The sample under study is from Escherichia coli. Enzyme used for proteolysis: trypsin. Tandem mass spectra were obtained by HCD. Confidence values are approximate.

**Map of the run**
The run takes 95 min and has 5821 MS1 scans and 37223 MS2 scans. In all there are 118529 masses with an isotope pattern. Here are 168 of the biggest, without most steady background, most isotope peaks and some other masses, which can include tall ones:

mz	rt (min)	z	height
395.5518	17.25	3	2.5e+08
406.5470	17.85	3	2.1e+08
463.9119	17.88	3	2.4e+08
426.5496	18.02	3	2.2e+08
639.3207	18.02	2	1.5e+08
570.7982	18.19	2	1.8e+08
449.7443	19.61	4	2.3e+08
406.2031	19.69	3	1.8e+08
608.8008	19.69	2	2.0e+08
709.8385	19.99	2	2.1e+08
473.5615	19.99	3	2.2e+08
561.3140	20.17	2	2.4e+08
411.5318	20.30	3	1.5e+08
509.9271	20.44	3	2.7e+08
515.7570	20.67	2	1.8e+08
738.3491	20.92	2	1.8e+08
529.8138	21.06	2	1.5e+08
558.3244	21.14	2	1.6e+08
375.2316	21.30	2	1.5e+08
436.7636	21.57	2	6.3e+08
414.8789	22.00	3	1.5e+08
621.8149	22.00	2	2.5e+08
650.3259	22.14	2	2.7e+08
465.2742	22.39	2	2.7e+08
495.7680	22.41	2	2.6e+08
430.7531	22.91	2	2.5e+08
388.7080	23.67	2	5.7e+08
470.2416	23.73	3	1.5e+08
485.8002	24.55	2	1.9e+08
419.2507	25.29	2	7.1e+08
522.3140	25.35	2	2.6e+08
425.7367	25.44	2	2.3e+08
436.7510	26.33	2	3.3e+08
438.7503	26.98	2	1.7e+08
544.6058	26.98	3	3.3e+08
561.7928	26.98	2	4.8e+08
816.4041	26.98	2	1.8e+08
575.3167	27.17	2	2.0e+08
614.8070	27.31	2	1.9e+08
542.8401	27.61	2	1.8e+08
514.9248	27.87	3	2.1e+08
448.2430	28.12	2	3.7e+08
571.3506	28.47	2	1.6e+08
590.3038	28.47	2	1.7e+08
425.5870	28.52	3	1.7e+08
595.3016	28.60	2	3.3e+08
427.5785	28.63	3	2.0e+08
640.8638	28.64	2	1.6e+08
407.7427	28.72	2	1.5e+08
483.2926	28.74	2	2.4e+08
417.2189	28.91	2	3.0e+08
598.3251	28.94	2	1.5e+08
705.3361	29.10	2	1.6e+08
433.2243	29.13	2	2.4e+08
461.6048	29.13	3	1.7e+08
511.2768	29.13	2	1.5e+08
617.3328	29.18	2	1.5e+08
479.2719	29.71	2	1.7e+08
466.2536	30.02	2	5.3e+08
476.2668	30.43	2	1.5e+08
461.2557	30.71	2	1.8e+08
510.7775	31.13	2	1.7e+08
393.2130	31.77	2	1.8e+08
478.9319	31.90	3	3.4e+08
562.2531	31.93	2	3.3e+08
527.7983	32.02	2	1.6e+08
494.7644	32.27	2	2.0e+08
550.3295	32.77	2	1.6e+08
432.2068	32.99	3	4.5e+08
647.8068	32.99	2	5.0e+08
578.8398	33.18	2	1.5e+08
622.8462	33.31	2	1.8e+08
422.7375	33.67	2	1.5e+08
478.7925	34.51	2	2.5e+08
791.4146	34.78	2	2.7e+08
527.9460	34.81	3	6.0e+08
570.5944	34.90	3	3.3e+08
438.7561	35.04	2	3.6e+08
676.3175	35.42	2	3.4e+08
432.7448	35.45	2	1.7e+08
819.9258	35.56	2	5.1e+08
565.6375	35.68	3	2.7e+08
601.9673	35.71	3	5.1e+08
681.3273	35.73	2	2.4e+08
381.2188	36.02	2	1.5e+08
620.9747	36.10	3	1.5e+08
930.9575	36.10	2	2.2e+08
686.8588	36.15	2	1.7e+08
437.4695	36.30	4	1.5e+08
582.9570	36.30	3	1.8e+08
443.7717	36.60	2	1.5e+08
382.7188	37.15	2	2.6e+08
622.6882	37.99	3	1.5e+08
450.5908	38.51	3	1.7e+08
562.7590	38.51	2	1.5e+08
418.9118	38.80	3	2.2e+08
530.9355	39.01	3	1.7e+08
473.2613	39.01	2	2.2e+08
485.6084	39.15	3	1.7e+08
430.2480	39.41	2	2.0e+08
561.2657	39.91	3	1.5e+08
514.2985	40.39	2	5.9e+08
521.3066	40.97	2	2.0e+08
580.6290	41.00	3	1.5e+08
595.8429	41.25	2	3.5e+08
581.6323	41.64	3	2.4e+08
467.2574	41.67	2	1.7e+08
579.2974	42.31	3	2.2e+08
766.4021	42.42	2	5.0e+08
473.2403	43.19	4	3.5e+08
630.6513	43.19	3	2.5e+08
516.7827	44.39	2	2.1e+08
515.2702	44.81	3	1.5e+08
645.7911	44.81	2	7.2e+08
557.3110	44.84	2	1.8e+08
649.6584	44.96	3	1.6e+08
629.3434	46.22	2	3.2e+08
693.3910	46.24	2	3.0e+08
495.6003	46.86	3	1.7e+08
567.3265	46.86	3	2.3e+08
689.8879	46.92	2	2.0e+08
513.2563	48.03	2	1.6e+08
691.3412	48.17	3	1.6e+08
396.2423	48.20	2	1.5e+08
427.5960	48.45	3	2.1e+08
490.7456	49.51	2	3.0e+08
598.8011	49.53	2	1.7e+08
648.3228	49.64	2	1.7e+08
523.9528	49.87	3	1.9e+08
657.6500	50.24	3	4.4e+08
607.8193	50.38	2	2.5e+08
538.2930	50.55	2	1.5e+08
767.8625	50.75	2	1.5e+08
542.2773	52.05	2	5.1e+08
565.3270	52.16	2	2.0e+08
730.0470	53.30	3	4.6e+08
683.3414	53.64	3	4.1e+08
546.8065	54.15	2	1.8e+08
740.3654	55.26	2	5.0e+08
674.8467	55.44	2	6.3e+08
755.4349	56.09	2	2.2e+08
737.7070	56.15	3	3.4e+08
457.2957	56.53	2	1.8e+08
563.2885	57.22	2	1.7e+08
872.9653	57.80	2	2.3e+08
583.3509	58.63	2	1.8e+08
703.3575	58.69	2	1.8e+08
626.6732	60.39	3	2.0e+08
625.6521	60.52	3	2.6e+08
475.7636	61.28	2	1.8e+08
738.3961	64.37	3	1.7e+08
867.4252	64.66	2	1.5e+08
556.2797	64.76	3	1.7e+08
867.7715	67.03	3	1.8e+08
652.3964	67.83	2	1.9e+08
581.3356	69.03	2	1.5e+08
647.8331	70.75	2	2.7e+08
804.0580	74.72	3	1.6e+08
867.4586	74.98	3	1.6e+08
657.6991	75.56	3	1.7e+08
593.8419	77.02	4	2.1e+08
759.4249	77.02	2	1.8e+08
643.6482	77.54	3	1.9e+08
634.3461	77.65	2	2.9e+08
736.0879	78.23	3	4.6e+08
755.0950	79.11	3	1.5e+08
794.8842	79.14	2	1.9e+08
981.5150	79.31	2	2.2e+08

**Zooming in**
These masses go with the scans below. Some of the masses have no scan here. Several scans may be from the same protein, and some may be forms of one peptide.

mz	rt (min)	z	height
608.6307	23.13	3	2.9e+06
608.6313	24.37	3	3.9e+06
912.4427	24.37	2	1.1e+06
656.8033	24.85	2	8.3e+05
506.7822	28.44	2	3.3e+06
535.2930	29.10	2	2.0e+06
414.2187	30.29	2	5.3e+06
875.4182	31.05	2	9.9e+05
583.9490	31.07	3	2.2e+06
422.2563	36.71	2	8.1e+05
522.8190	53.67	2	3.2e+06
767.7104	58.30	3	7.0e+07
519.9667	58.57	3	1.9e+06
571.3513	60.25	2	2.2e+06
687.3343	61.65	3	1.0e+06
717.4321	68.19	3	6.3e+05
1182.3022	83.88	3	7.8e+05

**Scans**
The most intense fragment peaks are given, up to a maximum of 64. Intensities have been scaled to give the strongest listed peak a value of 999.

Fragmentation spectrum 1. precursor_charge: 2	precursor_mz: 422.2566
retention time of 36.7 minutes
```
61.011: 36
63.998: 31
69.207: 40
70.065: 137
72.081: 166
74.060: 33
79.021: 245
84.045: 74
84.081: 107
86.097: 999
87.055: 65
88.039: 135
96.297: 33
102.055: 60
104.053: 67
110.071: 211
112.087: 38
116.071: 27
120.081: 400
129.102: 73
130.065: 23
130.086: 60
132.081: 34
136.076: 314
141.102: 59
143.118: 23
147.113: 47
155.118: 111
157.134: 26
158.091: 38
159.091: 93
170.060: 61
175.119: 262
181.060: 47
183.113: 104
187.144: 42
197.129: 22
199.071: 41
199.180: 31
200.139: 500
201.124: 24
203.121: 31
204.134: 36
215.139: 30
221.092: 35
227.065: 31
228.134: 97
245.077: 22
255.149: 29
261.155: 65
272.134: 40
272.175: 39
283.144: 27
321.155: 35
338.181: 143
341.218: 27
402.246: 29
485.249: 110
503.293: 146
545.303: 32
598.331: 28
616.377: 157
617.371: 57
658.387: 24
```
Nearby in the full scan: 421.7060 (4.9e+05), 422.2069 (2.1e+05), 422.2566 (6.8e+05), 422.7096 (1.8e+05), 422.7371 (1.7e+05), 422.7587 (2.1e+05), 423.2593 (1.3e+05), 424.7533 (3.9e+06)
Leading candidate: NLLTLNR (prob. 85%); or NIITINR (prob. 5%)
I/L variants: identical fragment masses.
Peak identities for the first candidate: 175.119 is y1, 402.246 is y3, 503.293 is y4, 616.377 is y5, 228.134 is b2, 341.218 is b3, 158.091 is y1-NH3, 272.134 is y2-NH3, 87.055 is a1, 200.139 is a2, 74.060 is Imm-T, 86.097 is Imm-L/I, 112.087 is Imm-R-NH3

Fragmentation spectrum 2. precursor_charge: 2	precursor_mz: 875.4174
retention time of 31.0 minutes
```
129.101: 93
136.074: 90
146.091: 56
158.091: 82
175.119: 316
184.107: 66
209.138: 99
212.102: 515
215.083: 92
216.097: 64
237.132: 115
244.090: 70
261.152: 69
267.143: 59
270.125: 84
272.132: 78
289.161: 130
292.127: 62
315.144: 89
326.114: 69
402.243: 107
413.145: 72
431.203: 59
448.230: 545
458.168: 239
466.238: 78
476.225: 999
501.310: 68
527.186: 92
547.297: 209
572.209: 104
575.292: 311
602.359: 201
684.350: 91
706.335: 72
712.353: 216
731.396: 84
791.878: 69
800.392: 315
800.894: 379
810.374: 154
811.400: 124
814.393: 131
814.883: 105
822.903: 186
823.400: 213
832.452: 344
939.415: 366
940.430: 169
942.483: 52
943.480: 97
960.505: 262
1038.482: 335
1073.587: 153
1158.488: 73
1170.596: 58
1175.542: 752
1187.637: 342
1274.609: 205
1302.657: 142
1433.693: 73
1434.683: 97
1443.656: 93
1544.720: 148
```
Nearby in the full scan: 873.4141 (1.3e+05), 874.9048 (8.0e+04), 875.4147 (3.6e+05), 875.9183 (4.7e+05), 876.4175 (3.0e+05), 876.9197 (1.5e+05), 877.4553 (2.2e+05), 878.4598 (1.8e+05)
Leading candidate: (pyro)-QNLHVHVEASGEQYR (prob. 99%)
Peak identities: 175.119 is y1, 466.238 is y3, 810.374 is y7, 939.415 is y8, 1038.482 is y9, 1175.542 is y10, 1274.609 is y11, 706.335 is y12++, 476.225 is b4, 575.292 is b5, 712.353 is b6, 158.091 is y1-NH3, 448.230 is y3-H2O, 547.297 is a5, 216.097 is internal-ASG, 136.074 is Imm-Y

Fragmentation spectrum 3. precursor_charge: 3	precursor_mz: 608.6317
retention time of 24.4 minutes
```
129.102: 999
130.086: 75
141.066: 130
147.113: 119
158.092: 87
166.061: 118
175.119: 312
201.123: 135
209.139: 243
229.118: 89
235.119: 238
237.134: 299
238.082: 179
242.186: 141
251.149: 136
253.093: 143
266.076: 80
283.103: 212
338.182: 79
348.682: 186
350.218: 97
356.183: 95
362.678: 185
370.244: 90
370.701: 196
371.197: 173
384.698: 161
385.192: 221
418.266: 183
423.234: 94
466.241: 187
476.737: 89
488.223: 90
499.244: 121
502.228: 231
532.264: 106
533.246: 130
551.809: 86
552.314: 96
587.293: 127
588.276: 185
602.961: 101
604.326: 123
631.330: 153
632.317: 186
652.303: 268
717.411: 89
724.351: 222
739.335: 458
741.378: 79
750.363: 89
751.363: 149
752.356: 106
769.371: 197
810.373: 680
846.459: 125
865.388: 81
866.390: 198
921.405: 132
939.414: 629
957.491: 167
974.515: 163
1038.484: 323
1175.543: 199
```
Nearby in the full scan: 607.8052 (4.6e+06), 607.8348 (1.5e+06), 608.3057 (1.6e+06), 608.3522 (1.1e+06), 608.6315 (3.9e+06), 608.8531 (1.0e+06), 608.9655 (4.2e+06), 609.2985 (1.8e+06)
Leading candidate: (cam)-QNLHVHVEASGEQYR (prob. 30%); or QNLH(cam)VHVEASGEQYR (prob. 15%); or other (prob. 55%)
Positional isomers that this scan does not fully resolve.
Peak identities for the first candidate: 175.119 is y1, 338.182 is y2, 466.241 is y3, 652.303 is y5, 739.335 is y6, 810.373 is y7, 939.414 is y8, 1038.484 is y9, 1175.543 is y10, 588.276 is y10++, 921.405 is y8-H2O, 283.103 is b2-NH3, 532.264 is b4-H2O, 533.246 is b4-NH3, 631.330 is b5-H2O, 632.317 is b5-NH3, 769.371 is b6-NH3, 384.698 is b6-H2O++, 385.192 is b6-NH3++, 499.244 is b8-NH3++, 158.092 is a1, 602.961 is prec-NH3+++, 201.123 is internal-VE-CO, 209.139 is internal-HV-CO, 229.118 is internal-VE, 237.134 is internal-HV, 251.149 is internal-LH, 350.218 is internal-LHV

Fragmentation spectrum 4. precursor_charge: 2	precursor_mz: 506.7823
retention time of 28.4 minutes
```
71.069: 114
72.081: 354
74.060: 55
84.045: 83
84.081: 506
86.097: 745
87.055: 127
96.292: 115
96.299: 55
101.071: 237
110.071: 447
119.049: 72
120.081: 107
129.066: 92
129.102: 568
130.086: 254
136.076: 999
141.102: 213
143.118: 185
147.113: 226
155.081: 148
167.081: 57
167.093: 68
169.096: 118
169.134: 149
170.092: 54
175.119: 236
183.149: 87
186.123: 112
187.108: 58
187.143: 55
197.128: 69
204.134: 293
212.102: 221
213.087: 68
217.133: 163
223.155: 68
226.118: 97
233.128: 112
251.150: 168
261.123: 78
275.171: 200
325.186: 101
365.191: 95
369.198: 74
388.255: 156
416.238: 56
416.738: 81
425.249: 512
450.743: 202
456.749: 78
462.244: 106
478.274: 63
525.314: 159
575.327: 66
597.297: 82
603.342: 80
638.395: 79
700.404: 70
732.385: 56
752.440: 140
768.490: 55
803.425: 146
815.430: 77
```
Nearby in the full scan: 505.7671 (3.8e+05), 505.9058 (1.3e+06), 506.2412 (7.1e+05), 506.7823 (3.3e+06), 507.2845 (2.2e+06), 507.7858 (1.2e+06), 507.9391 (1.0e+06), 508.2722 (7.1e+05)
Leading candidate: YPNLHLAGK (prob. 99%)
Peak identities: 147.113 is y1, 204.134 is y2, 275.171 is y3, 388.255 is y4, 525.314 is y5, 638.395 is y6, 752.440 is y7, 425.249 is y8++, 261.123 is b2, 129.102 is y1-H2O, 130.086 is y1-NH3, 186.123 is y2-H2O, 187.108 is y2-NH3, 416.738 is y8-NH3++, 233.128 is a2, 101.071 is internal-AG-CO, 129.066 is internal-AG, 212.102 is internal-PN, 223.155 is internal-LH-CO, 251.150 is internal-LH, 325.186 is internal-PNL, 365.191 is internal-NLH, 462.244 is internal-PNLH, 478.274 is internal-NLHL, 575.327 is internal-PNLHL, 84.081 is Imm-K-NH3, 86.097 is Imm-L/I, 87.055 is Imm-N, 110.071 is Imm-H, 136.076 is Imm-Y

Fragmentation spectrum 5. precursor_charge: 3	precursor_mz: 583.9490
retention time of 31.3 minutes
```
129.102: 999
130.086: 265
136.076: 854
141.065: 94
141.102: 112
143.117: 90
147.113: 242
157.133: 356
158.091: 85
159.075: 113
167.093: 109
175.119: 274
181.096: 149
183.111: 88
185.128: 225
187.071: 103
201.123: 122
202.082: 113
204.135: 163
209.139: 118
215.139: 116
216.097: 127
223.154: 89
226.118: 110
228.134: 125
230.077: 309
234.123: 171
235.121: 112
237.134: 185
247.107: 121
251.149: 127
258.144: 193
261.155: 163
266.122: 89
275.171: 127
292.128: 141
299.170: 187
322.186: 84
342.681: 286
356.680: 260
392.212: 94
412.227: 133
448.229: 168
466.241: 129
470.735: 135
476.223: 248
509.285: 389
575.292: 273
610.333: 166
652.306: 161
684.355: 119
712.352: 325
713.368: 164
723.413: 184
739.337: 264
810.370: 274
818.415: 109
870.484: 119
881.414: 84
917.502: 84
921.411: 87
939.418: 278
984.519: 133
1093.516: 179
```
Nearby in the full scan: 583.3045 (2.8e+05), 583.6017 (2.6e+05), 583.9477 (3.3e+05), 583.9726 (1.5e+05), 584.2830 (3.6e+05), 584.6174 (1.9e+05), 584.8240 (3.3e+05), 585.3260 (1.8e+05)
The same neutral mass as scan 2, in a different charge state and at about the same time. The peaks in common include scan 2's b4, b5, b6, y1, y3, y7 and y8.
Leading candidate: (pyro)-QNLHVHVEASGEQYR (prob. 99%)
Peak identities: 175.119 is y1, 466.241 is y3, 652.306 is y5, 739.337 is y6, 810.370 is y7, 939.418 is y8, 476.223 is b4, 575.292 is b5, 712.352 is b6, 356.680 is b6++, 470.735 is b8++, 158.091 is y1-NH3, 448.229 is y3-H2O, 921.411 is y8-H2O, 684.355 is a6, 216.097 is internal-ASG, 136.076 is Imm-Y
Probable co-eluting peptide: ALNFLTPHQK [z=2] - 147.113 is y1, 185.128 is b2, 275.171 is y2, 299.170 is b3, 412.227 is y3, 509.285 is y4, 610.333 is y5, 723.413 is y6, 870.484 is y7

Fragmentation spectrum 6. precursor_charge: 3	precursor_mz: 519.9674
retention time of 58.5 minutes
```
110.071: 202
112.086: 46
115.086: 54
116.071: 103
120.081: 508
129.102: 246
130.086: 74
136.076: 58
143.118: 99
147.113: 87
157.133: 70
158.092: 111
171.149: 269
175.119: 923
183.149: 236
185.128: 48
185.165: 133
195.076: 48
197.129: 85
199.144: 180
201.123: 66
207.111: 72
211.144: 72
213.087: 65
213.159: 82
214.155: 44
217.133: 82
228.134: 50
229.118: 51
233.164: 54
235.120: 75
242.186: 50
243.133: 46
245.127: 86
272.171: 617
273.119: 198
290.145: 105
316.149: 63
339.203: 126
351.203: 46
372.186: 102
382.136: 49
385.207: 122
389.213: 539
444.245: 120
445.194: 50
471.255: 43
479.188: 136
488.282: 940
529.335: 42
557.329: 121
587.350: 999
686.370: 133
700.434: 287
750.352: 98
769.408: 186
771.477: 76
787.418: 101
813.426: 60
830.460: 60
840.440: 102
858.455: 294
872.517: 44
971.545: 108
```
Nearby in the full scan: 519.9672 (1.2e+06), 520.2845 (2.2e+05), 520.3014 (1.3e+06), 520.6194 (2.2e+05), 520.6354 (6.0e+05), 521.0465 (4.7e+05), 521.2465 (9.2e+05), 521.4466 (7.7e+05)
Leading candidate: KLSDLETAIVVVDR (prob. 99%)
Peak identities: 175.119 is y1, 290.145 is y2, 389.213 is y3, 488.282 is y4, 587.350 is y5, 700.434 is y6, 771.477 is y7, 872.517 is y8, 242.186 is b2, 444.245 is b4, 557.329 is b5, 686.370 is b6, 787.418 is b7, 858.455 is b8, 971.545 is b9, 158.092 is y1-NH3, 273.119 is y2-NH3, 372.186 is y3-NH3, 471.255 is y4-NH3, 769.408 is b7-H2O, 385.207 is b7-H2O++, 840.440 is b8-H2O, 529.335 is a5, 830.460 is a8, 157.133 is internal-AI-CO, 171.149 is internal-VV-CO, 185.128 is internal-AI, 185.165 is internal-IV-CO, 199.144 is internal-VV, 201.123 is internal-LS, 213.159 is internal-IV, 229.118 is internal-DL, 243.133 is internal-LE, 316.149 is internal-LSD, 445.194 is internal-SDLE, 112.086 is Imm-R-NH3

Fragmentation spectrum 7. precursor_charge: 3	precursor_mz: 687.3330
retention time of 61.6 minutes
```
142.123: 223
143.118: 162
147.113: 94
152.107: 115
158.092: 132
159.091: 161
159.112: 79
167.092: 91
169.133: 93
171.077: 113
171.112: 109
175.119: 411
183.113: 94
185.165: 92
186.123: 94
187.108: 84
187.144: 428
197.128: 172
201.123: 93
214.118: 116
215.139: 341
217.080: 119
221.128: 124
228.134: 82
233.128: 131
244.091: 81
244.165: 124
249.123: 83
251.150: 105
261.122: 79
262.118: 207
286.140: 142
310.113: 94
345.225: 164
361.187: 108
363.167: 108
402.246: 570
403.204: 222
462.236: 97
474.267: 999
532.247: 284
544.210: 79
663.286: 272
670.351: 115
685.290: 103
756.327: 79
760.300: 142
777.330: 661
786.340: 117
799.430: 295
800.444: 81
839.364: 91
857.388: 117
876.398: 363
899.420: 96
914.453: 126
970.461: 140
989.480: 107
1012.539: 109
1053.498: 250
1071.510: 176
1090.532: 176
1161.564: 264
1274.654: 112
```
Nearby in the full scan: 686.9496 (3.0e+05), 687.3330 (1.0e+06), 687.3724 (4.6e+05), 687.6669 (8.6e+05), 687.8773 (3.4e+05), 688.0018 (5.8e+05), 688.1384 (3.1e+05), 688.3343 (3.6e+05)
Leading candidate: LTFDGDHLATIVNMENNR (prob. 99%)
Peak identities: 175.119 is y1, 403.204 is y3, 532.247 is y4, 663.286 is y5, 777.330 is y6, 876.398 is y7, 989.480 is y8, 1090.532 is y9, 1161.564 is y10, 1274.654 is y11, 215.139 is b2, 786.340 is b7, 899.420 is b8, 970.461 is b9, 1071.510 is b10, 158.092 is y1-NH3, 760.300 is y6-NH3, 197.128 is b2-H2O, 1053.498 is b10-H2O, 187.144 is a2, 186.123 is internal-VN-CO, 214.118 is internal-VN, 221.128 is internal-TF-CO, 244.091 is internal-EN, 249.123 is internal-TF, 251.150 is internal-HL, 310.113 is internal-GDH

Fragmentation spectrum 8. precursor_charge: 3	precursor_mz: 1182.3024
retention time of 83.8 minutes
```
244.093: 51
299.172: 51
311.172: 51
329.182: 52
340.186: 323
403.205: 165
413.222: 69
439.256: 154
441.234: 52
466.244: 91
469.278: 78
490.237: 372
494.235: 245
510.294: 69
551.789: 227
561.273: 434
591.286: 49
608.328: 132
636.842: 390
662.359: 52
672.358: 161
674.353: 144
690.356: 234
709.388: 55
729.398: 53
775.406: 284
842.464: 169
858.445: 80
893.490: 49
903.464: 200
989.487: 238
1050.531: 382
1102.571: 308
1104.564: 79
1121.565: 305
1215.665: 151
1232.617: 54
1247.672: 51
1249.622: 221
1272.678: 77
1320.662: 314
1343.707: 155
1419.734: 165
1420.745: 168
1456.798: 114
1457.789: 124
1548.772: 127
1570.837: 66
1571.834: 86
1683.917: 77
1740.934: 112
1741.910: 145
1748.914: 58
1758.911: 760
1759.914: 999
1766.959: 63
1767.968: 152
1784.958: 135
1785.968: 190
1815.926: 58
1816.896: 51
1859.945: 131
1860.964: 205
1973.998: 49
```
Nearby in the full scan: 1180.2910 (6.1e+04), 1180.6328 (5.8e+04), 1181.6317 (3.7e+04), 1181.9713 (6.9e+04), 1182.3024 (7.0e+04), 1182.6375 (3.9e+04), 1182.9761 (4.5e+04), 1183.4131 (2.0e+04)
Leading candidate: DQLHPVPAMLLGALNLTPIEVAQAFQTIASGGNR with an M+2 precursor (prob. 99%)
Peak identities: 403.205 is y4, 490.237 is y5, 561.273 is y6, 674.353 is y7, 775.406 is y8, 903.464 is y9, 1050.531 is y10, 1121.565 is y11, 1249.622 is y12, 1320.662 is y13, 1419.734 is y14, 1548.772 is y15, 1758.911 is y17, 1859.945 is y18, 244.093 is b2, 494.235 is b4, 591.286 is b5, 690.356 is b6, 858.445 is b8, 989.487 is b9, 1102.571 is b10, 551.789 is b10++, 1215.665 is b11, 608.328 is b11++, 1272.678 is b12, 636.842 is b12++, 1343.707 is b13, 672.358 is b13++, 1456.798 is b14, 1570.837 is b15, 1683.917 is b16, 842.464 is b16++, 1784.958 is b17, 1766.959 is b17-H2O, 329.182 is a3, 662.359 is a6, 299.172 is internal-ALN, 340.186 is internal-PIE, 413.222 is internal-PAML, 439.256 is internal-PIEV, 441.234 is internal-TPIE, 510.294 is internal-PIEVA, 1420.745 is y14 M+1, 1571.834 is b15 M+1, 1759.914 is y17 M+1, 1767.968 is b17-H2O M+1, 1785.968 is b17 M+1, 1860.964 is y18 M+1

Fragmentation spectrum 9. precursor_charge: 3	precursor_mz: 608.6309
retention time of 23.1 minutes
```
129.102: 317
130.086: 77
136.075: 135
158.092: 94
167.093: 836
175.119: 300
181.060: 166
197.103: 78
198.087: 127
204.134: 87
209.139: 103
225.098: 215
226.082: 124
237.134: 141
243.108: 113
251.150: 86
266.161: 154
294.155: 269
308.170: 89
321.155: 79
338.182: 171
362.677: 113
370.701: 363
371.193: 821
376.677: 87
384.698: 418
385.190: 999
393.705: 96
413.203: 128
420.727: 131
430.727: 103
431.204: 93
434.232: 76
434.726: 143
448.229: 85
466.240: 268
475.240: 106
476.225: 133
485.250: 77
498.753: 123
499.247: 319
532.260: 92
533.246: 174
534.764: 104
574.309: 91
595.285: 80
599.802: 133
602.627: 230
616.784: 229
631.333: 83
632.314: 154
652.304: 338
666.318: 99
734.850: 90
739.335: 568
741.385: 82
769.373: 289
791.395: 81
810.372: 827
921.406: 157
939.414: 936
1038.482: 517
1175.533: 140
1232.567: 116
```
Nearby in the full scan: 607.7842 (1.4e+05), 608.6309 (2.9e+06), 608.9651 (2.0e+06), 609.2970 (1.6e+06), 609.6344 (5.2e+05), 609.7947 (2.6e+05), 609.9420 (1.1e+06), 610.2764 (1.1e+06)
Leading candidate: unassigned

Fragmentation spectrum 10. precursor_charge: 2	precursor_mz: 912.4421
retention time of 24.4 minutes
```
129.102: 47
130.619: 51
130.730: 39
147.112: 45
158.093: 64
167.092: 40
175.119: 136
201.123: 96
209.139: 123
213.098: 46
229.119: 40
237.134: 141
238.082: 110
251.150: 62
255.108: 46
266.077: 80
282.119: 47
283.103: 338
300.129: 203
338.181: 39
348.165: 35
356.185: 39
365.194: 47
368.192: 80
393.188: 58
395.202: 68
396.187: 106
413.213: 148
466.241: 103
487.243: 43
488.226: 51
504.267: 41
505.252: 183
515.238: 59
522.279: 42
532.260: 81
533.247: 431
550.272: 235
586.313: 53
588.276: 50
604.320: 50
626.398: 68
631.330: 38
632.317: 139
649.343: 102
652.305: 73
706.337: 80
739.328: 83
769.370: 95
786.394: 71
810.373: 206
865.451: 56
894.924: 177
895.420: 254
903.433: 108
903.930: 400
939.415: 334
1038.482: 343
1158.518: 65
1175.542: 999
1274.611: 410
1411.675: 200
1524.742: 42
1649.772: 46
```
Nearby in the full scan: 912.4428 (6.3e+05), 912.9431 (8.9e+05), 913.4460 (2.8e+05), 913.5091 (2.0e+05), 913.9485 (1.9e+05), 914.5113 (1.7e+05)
Leading candidate: no confident match

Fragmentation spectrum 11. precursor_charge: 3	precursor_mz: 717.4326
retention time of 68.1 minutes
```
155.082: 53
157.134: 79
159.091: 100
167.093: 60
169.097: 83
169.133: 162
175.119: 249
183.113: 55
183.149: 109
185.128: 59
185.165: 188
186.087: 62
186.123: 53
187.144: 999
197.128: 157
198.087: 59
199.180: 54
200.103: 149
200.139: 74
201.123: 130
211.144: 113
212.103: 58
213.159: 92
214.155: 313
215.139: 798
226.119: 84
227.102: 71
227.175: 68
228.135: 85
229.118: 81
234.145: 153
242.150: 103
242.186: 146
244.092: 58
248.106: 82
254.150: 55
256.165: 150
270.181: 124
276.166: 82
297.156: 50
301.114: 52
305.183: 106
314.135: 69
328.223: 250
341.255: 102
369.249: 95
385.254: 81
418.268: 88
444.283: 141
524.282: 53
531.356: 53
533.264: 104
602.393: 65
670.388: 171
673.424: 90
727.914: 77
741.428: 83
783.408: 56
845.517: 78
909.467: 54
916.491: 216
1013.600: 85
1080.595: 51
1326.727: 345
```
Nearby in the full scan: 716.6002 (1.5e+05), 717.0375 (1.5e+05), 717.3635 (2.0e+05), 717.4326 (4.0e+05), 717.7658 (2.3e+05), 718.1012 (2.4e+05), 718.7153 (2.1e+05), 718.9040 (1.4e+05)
Leading candidate: TLLVGVIKPESPATAAAILASK (prob. 99%)
Peak identities: 234.145 is y2, 305.183 is y3, 418.268 is y4, 531.356 is y5, 602.393 is y6, 673.424 is y7, 845.517 is y9, 1013.600 is y11, 1326.727 is y14, 727.914 is y15++, 215.139 is b2, 328.223 is b3, 201.123 is y4-NH3++, 197.128 is b2-H2O, 187.144 is a2, 157.134 is internal-AI-CO, 169.097 is internal-PA, 185.128 is internal-AI, 185.165 is internal-LV-CO, 199.180 is internal-LL-CO, 213.159 is internal-LV, 227.102 is internal-PE, 227.175 is internal-LL, 242.186 is internal-IK, 256.165 is internal-VGV, 270.181 is internal-LVG, 314.135 is internal-PES, 341.255 is internal-VIK, 369.249 is internal-LVGV

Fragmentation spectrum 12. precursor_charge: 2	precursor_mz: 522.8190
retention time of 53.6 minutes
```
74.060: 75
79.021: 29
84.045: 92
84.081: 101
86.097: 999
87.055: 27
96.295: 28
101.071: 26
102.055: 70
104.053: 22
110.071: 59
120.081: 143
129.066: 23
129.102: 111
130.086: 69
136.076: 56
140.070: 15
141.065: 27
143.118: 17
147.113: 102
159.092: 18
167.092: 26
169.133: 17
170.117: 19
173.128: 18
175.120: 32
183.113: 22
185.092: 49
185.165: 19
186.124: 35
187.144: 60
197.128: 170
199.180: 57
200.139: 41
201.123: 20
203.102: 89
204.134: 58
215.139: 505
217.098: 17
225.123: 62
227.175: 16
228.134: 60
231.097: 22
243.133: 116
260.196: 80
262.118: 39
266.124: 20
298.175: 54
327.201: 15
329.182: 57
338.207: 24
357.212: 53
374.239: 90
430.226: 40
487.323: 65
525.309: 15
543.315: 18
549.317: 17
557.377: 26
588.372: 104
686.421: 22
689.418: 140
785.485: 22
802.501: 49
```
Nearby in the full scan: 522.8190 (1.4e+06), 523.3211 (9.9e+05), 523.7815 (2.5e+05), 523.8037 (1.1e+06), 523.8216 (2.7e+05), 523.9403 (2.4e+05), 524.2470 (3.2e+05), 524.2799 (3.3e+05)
Leading candidate: ELLTTLNLK (prob. 99%)
Peak identities: 147.113 is y1, 260.196 is y2, 374.239 is y3, 487.323 is y4, 588.372 is y5, 689.418 is y6, 802.501 is y7, 243.133 is b2, 129.102 is y1-H2O, 130.086 is y1-NH3, 357.212 is y3-NH3, 225.123 is b2-H2O, 338.207 is b3-H2O, 102.055 is a1, 215.139 is a2, 185.092 is internal-TT-H2O, 199.180 is internal-LL-CO, 200.139 is internal-LN-CO, 203.102 is internal-TT, 227.175 is internal-LL, 228.134 is internal-LN, 329.182 is internal-TLN, 430.226 is internal-TTLN, 74.060 is Imm-T, 84.045 is Imm-E-H2O, 84.081 is Imm-K-NH3, 86.097 is Imm-L/I, 87.055 is Imm-N

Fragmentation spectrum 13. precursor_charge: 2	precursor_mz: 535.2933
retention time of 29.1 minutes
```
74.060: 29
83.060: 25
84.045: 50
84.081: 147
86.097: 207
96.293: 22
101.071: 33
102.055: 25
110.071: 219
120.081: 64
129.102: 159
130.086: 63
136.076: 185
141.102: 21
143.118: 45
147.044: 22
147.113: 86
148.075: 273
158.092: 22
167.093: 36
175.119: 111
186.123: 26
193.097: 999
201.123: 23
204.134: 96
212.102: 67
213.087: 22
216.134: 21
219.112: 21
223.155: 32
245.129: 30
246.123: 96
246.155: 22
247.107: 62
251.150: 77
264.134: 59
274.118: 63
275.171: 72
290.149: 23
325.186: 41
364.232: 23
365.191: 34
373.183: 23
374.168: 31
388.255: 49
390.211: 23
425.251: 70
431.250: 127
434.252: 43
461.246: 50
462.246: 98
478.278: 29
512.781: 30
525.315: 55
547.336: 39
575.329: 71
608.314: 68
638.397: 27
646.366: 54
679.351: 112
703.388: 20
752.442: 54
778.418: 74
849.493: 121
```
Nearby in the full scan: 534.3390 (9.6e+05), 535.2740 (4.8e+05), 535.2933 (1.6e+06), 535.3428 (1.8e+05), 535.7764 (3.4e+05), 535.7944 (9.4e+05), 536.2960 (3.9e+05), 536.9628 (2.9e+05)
Relative to scan 4, the neutral mass is about 57.02 Da heavier. The peaks in common include scan 4's y1, y2, y3, y4, y5, y6, y7 and y8++.
Leading candidate: (cam)-YPNLHLAGK (prob. 90%)
Peak identities: 147.113 is y1, 204.134 is y2, 275.171 is y3, 388.255 is y4, 525.315 is y5, 638.397 is y6, 752.442 is y7, 849.493 is y8, 425.251 is y8++, 129.102 is y1-H2O, 130.086 is y1-NH3, 186.123 is y2-H2O, 193.097 is a1, 290.149 is a2, 212.102 is internal-PN, 223.155 is internal-LH-CO, 251.150 is internal-LH, 325.186 is internal-PNL, 364.232 is internal-LHL, 365.191 is internal-NLH, 462.246 is internal-PNLH, 478.278 is internal-NLHL, 575.329 is internal-PNLHL, 646.366 is internal-PNLHLA, 84.081 is Imm-K-NH3, 86.097 is Imm-L/I, 110.071 is Imm-H, 136.076 is Imm-Y

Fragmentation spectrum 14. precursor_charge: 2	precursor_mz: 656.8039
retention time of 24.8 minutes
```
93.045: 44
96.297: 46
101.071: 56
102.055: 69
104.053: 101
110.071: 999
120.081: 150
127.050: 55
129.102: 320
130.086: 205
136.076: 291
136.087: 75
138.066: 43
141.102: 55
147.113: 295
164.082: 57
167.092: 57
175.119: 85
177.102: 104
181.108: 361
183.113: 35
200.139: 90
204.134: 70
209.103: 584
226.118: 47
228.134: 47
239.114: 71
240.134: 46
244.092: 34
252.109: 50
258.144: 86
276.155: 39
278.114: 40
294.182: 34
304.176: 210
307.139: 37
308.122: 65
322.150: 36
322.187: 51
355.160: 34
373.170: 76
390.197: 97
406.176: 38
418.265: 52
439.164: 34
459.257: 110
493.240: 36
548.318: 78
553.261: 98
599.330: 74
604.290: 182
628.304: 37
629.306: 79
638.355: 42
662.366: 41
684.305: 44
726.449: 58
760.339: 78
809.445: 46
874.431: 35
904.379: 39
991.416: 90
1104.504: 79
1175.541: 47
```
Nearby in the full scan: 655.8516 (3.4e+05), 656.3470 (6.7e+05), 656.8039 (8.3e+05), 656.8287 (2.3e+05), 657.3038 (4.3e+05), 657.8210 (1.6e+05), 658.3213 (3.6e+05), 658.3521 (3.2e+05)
Leading candidate: HAISGYMYNEK (prob. 99%)
Peak identities: 147.113 is y1, 276.155 is y2, 390.197 is y3, 553.261 is y4, 684.305 is y5, 904.379 is y7, 991.416 is y8, 1104.504 is y9, 1175.541 is y10, 209.103 is b2, 322.187 is b3, 629.306 is b6, 760.339 is b7, 129.102 is y1-H2O, 130.086 is y1-NH3, 258.144 is y2-H2O, 373.170 is y3-NH3, 304.176 is b3-H2O, 181.108 is a2, 244.092 is internal-NE, 278.114 is internal-YN, 308.122 is internal-SGY, 439.164 is internal-SGYM, 102.055 is Imm-E, 104.053 is Imm-M, 110.071 is Imm-H, 136.076 is Imm-Y

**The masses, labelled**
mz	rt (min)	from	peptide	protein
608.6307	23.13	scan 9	unknown	-
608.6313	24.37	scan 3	(cam)-QNLHVHVEASGEQYR (only a guess)	pfkB, if the peptide is right
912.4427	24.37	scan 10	unknown	-
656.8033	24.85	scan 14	HAISGYMYNEK	dsbG
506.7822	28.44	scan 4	YPNLHLAGK	mrcB
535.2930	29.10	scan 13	(cam)-YPNLHLAGK	mrcB
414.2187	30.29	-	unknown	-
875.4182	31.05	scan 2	(pyro)-QNLHVHVEASGEQYR	pfkB
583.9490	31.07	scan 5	(pyro)-QNLHVHVEASGEQYR	pfkB
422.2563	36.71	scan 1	NLLTLNR	cdh
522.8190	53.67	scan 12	ELLTTLNLK	crl
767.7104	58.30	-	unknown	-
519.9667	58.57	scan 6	KLSDLETAIVVVDR	mrcB
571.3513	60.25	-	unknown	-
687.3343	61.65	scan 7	LTFDGDHLATIVNMENNR	mrcB
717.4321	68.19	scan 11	TLLVGVIKPESPATAAAILASK	dsbG
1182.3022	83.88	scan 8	DQLHPVPAMLLGALNLTPIEVAQAFQTIASGGNR with an M+2 precursor	mrcB

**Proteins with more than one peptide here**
- Scans 4, 6, 7, 8 and 13: 4 peptides of Penicillin-binding protein 1B (mrcB, P02919). These scans cover residues 173-190, 466-479, 601-634 and 690-698 of its 844 residues.
- Scans 11 and 14: 2 peptides of Thiol:disulfide interchange protein DsbG (dsbG, P58320). These scans cover residues 66-76 and 149-170 of its 248 residues.